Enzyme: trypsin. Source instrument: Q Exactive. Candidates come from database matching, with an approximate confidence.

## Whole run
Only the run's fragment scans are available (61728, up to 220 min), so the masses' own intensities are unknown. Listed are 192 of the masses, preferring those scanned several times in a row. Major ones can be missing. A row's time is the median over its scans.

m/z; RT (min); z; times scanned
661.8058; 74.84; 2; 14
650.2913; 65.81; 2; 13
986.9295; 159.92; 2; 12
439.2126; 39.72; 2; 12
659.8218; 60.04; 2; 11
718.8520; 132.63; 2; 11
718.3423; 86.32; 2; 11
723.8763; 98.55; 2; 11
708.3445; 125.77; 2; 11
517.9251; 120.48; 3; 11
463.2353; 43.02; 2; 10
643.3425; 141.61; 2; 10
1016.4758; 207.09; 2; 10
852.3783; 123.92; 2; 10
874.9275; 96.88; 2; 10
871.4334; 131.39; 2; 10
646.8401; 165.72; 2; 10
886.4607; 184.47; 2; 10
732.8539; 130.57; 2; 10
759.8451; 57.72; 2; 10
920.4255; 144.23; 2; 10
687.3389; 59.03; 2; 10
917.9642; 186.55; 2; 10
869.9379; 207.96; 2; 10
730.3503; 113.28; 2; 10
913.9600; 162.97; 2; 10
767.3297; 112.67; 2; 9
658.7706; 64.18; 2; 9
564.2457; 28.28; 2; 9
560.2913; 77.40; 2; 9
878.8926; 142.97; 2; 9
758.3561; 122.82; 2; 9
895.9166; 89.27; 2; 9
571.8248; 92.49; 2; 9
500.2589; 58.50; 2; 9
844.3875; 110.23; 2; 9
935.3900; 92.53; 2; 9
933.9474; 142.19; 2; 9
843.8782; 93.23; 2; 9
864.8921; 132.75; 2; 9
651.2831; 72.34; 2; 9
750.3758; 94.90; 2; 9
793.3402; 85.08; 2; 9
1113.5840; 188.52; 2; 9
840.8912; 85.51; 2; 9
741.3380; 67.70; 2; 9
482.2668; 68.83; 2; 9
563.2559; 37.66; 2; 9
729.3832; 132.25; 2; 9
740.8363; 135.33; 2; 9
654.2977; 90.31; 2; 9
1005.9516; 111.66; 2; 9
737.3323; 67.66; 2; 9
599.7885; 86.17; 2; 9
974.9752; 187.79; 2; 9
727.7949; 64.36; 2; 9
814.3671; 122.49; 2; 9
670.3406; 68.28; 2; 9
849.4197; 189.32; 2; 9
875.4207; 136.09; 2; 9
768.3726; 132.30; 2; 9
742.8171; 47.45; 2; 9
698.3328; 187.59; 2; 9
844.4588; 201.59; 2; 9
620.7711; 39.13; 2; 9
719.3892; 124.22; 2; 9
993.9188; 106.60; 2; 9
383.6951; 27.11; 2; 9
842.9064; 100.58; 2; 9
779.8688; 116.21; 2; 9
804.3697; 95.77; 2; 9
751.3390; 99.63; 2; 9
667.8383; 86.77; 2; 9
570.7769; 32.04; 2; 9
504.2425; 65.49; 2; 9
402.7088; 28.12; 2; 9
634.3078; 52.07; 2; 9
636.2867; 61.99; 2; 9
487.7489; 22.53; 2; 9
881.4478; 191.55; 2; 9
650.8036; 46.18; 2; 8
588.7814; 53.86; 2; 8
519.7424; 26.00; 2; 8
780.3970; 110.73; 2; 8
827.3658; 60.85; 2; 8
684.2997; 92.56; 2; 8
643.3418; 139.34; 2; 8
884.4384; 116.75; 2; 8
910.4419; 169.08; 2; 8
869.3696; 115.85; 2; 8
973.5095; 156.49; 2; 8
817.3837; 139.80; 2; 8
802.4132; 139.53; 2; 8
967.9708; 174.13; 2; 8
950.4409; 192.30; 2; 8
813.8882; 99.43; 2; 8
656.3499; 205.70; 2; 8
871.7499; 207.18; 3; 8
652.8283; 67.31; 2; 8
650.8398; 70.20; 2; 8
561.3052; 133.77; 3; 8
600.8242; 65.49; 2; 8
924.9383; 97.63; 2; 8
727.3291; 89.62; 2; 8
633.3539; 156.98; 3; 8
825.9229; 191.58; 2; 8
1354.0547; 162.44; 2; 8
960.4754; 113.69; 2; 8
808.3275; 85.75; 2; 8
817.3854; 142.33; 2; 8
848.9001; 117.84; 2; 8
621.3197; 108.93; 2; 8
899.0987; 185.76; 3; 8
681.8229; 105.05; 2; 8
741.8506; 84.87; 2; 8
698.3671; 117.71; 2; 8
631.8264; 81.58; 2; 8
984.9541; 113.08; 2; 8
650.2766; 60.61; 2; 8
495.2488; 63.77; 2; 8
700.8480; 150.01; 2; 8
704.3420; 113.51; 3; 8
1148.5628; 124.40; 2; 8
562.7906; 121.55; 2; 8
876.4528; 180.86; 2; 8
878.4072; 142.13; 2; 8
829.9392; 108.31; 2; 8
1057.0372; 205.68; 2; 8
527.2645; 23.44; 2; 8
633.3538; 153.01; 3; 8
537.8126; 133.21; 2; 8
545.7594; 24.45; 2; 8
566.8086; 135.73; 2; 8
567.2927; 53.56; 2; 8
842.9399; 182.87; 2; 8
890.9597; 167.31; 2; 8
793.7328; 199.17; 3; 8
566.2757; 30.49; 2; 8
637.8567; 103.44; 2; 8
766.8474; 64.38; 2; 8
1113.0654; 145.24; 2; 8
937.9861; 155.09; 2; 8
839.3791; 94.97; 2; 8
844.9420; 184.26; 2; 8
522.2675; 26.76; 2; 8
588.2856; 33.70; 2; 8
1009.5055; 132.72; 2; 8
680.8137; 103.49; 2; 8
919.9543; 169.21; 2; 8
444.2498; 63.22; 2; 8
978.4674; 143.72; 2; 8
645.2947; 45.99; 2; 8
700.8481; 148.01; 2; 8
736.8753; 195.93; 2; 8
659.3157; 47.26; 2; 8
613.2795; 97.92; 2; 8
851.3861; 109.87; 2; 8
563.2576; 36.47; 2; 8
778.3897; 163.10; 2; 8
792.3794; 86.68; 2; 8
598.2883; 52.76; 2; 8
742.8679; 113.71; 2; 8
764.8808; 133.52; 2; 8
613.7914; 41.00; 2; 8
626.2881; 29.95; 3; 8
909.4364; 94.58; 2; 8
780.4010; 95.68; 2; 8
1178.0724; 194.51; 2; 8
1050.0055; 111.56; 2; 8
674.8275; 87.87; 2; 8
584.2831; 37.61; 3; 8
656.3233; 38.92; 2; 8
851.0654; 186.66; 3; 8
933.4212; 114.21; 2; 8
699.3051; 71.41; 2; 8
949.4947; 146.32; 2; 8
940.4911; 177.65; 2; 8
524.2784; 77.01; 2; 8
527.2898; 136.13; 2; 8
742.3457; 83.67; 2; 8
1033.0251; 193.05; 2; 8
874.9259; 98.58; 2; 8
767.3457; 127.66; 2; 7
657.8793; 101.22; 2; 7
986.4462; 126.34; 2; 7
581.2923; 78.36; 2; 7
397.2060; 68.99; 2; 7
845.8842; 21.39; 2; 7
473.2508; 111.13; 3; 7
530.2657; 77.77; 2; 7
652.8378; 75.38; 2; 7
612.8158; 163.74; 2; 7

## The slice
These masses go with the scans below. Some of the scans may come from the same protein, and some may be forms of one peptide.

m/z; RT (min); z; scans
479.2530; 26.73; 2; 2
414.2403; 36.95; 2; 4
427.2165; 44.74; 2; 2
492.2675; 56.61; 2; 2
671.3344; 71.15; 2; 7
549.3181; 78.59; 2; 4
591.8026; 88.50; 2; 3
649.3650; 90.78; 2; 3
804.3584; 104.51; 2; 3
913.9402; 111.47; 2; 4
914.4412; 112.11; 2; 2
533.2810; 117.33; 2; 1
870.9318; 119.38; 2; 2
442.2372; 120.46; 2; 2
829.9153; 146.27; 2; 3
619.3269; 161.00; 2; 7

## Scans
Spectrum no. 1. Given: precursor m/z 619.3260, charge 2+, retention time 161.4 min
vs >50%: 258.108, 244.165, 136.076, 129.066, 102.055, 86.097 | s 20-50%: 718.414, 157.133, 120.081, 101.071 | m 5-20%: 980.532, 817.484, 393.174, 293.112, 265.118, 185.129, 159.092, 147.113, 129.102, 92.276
Fragment assignments: 86.097 is immonium L/I | 101.071 is a2 | 102.055 is immonium E | 120.081 is immonium F | 129.066 is b2 | 129.102 is y1-H2O | 136.076 is immonium Y | 147.113 is y1 | 244.165 is y2 | 258.108 is b3 | 265.118 is EY-CO internal | 293.112 is EY internal | 718.414 is y6 | 817.484 is y7
Ranking:
#1 GAEYVVDFLPK, high

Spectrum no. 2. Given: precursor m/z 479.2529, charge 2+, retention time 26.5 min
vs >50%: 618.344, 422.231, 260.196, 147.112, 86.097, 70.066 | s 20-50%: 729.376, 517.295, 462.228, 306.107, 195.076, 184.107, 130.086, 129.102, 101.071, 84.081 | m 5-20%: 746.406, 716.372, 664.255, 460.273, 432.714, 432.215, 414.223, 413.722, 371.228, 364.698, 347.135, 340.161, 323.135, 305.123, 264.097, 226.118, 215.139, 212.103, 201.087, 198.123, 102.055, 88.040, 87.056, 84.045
Fragment assignments: 70.066 is immonium P | 84.045 is immonium E-H2O | 84.081 is immonium K-NH3 | 86.097 is immonium L/I | 87.056 is a1 | 101.071 is immonium Q | 102.055 is immonium E | 129.102 is y1-H2O | 130.086 is y1-NH3 | 147.112 is y1 | 184.107 is a2 | 195.076 is b2-NH3 | 198.123 is PQ-CO internal | 201.087 is AE internal | 212.103 is b2 | 226.118 is PQ internal | 260.196 is y2 | 323.135 is b3-NH3 | 340.161 is b3 | 364.698 is y7-H2O 2+ | 371.228 is y3-H2O | 413.722 is y8-NH3 2+ | 422.231 is y8 2+ | 460.273 is y4 | 517.295 is y5 | 618.344 is y6 | 729.376 is y7-NH3 | 746.406 is y7
Ranking:
#1 NPQTGAEIK, high

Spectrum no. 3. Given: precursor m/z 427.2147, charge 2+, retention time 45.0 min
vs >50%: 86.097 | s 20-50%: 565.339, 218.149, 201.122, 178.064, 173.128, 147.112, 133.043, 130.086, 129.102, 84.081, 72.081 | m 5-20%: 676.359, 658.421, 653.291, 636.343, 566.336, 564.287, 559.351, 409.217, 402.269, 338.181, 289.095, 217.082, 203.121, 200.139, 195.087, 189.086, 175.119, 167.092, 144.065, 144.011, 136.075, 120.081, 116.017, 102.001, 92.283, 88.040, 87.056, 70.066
Fragment assignments: 86.097 is immonium L/I | 87.056 is immonium N | 88.040 is a1 | 136.075 is immonium Y | 175.119 is y1 | 189.086 is a2 | 217.082 is b2 | 338.181 is y2 | 409.217 is y3 | 636.343 is y5
Ranking:
#1 DTNLAYR isolated at M+1, low
#2 C(cam)QYALAK, very low
Another sequence also explains some of the peaks.

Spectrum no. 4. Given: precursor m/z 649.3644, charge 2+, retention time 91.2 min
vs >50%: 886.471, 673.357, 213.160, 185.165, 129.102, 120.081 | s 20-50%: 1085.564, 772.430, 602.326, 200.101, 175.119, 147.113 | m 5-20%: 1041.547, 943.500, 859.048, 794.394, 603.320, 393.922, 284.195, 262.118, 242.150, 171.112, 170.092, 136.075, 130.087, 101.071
Fragment assignments: 101.071 is immonium Q | 171.112 is VA internal | 175.119 is y1 | 185.165 is a2 | 200.101 is AQ internal | 213.160 is b2 | 242.150 is QL internal | 284.195 is b3 | 602.326 is y5 | 673.357 is y6 | 772.430 is y7 | 886.471 is y8 | 1085.564 is y10
Ranking:
#1 LVAQNVAGQLER, high

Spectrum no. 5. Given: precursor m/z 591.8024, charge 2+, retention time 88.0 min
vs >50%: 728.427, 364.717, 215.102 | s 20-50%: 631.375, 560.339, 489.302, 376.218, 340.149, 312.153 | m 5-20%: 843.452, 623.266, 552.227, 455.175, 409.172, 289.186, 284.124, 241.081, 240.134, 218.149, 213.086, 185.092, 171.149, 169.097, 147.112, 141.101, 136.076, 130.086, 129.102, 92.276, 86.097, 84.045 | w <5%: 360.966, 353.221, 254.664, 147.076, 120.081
Fragment assignments: 86.097 is immonium L/I | 120.081 is immonium F | 129.102 is y1-H2O | 130.086 is y1-NH3 | 147.112 is y1 | 218.149 is y2 | 289.186 is y3 | 376.218 is y4 | 489.302 is y5 | 560.339 is y6 | 623.266 is b5
Ranking:
#1 WTFMGALSAAK, high

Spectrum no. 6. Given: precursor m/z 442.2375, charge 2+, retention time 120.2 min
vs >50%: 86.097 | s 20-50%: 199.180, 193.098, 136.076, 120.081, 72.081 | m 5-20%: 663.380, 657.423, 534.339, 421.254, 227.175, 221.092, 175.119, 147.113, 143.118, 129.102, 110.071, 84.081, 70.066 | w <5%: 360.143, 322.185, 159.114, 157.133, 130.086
Fragment assignments: 72.081 is immonium V | 86.097 is immonium L/I | 120.081 is immonium F | 136.076 is immonium Y | 175.119 is y1 | 193.098 is a2 | 221.092 is b2 | 322.185 is y2 | 421.254 is y3 | 534.339 is y4 | 663.380 is y5
Ranking:
#1 GYELVFR, high

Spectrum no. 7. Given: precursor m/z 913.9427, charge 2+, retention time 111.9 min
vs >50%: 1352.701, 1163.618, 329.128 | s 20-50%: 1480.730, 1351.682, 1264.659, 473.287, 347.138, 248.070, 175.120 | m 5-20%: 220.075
Fragment assignments: 175.120 is y1 | 220.075 is a2 | 248.070 is b2 | 329.128 is b3-H2O | 347.138 is b3 | 473.287 is y4 | 1163.618 is y11 | 1264.659 is y12 | 1351.682 is y13 | 1480.730 is y14
Ranking:
#1 C(cam)SVESTGGSVYNLNAIR, fairly high

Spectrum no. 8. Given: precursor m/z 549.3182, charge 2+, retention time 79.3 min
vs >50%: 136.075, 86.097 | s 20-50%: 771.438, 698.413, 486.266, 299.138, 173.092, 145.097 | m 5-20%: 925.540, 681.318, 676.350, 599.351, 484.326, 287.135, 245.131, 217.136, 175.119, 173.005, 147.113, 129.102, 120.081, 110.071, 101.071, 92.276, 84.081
Fragment assignments: 84.081 is immonium K-NH3 | 86.097 is immonium L/I | 129.102 is y1-H2O | 145.097 is a2 | 147.113 is y1 | 173.092 is b2 | 287.135 is b4 | 486.266 is y5 | 599.351 is y6 | 698.413 is y7 | 925.540 is y10
Ranking:
#1 TAGGIVLPGNAK, high

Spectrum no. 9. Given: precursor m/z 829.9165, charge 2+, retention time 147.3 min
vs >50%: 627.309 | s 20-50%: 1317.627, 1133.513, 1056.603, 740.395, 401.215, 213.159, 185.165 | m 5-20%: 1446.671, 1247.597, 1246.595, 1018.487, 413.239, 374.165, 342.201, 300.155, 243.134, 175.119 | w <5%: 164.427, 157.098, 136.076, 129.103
Fragment assignments: 136.076 is immonium Y | 175.119 is y1 | 185.165 is a2 | 213.159 is b2 | 300.155 is VEA internal | 342.201 is b3 | 401.215 is y3 | 413.239 is b4 | 627.309 is y5 | 740.395 is y6 | 1018.487 is y8 | 1133.513 is y9 | 1246.595 is y10 | 1247.597 is y10 M+1 | 1317.627 is y11 | 1446.671 is y12
Ranking:
#1 LVEALDDYIPEPER, high

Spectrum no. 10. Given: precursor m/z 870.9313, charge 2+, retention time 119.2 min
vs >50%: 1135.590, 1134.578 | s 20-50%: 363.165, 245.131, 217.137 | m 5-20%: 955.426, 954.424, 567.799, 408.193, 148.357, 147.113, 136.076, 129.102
Fragment assignments: 129.102 is y1-H2O | 136.076 is immonium Y | 147.113 is y1 | 217.137 is a2 | 245.131 is b2 | 363.165 is YAQ internal | 408.193 is b3 | 567.799 is y11 2+ | 1134.578 is y11 | 1135.590 is y11 M+1
Ranking:
#1 MIYAQPGQEGSVVSFK, fairly high

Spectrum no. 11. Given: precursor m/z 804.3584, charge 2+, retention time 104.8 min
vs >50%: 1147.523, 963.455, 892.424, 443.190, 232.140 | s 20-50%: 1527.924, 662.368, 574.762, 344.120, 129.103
Fragment assignments: 232.140 is y2 | 1147.523 is b10
Ranking:
#1 FYFTPGDATFNDGR, very low

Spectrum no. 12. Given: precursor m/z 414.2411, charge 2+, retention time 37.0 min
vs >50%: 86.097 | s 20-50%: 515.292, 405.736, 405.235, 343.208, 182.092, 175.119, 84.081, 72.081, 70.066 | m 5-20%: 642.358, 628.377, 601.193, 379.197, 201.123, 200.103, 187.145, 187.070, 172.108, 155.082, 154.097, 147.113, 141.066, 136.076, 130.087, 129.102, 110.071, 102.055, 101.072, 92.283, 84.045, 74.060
Fragment assignments: 70.066 is immonium P | 74.060 is immonium T | 84.045 is immonium Q-NH3 | 86.097 is immonium L/I | 101.072 is a1 | 172.108 is a2 | 175.119 is y1 | 182.092 is b2-H2O | 200.103 is b2 | 343.208 is y3 | 405.235 is precursor-H2O 2+ | 515.292 is y5 | 628.377 is y6
Ranking:
#1 QAITAPAR, medium

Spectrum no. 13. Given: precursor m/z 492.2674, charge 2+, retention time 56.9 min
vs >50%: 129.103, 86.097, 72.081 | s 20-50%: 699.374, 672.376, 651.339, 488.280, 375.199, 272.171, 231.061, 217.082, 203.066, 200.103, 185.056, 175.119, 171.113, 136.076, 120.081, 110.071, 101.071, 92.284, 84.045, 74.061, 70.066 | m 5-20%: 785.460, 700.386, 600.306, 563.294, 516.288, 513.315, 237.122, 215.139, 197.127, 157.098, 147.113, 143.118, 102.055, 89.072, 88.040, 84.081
Fragment assignments: 70.066 is immonium P | 72.081 is immonium V | 84.045 is immonium Q-NH3 | 86.097 is immonium L/I | 88.040 is immonium D | 101.071 is immonium Q | 129.103 is a2 | 157.098 is b2 | 175.119 is y1 | 272.171 is y2 | 513.315 is y4 | 699.374 is y6
Ranking:
#1 GVQADQIPR, medium

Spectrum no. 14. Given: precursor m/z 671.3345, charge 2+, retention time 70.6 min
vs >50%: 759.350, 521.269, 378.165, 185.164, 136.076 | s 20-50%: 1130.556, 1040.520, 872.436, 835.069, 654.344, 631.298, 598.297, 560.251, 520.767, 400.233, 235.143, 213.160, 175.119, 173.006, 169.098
Fragment assignments: 175.119 is y1 | 400.233 is y3 | 520.767 is y9 2+ | 560.251 is y4 | 631.298 is y5 | 759.350 is y6 | 872.436 is y7 | 1040.520 is y9
Ranking:
#1 SDVPALQAC(cam)PQR, high

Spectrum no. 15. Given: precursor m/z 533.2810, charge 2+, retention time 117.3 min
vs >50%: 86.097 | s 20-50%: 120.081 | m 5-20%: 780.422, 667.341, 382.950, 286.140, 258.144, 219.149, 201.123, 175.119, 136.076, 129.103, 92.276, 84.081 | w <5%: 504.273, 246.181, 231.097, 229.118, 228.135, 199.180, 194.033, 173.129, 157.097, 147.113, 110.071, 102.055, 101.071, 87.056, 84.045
Fragment assignments: 84.045 is immonium E-H2O | 86.097 is immonium L/I | 102.055 is immonium E | 129.103 is a2 | 136.076 is immonium Y | 157.097 is b2 | 175.119 is y1 | 201.123 is VE-CO internal | 229.118 is VE internal | 258.144 is a3 | 286.140 is b3 | 667.341 is y5 | 780.422 is y6
Ranking:
#1 GVELTLDYR, low

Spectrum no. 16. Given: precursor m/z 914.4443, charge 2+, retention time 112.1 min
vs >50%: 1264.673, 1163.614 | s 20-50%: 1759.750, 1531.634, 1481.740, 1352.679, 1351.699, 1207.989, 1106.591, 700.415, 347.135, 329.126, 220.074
Fragment assignments: 220.074 is a2 | 329.126 is b3-H2O | 347.135 is b3 | 700.415 is y6 | 1106.591 is y10 | 1163.614 is y11 | 1264.673 is y12 | 1351.699 is y13
Ranking:
#1 C(cam)SVESTGGSVYNLNAIR isolated at M+1, fairly high

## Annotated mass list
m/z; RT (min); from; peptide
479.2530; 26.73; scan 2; NPQTGAEIK
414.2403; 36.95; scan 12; QAITAPAR (uncertain)
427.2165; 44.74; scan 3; DTNLAYR isolated at M+1 (uncertain)
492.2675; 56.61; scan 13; GVQADQIPR (uncertain)
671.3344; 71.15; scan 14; SDVPALQAC(cam)PQR
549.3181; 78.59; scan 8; TAGGIVLPGNAK
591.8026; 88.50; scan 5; WTFMGALSAAK
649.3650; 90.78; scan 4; LVAQNVAGQLER
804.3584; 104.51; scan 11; FYFTPGDATFNDGR (only a guess)
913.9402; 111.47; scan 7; C(cam)SVESTGGSVYNLNAIR
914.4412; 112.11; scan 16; C(cam)SVESTGGSVYNLNAIR isolated at M+1
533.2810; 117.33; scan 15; GVELTLDYR (only a guess)
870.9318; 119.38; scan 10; MIYAQPGQEGSVVSFK
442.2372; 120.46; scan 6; GYELVFR
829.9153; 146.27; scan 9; LVEALDDYIPEPER
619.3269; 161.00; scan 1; GAEYVVDFLPK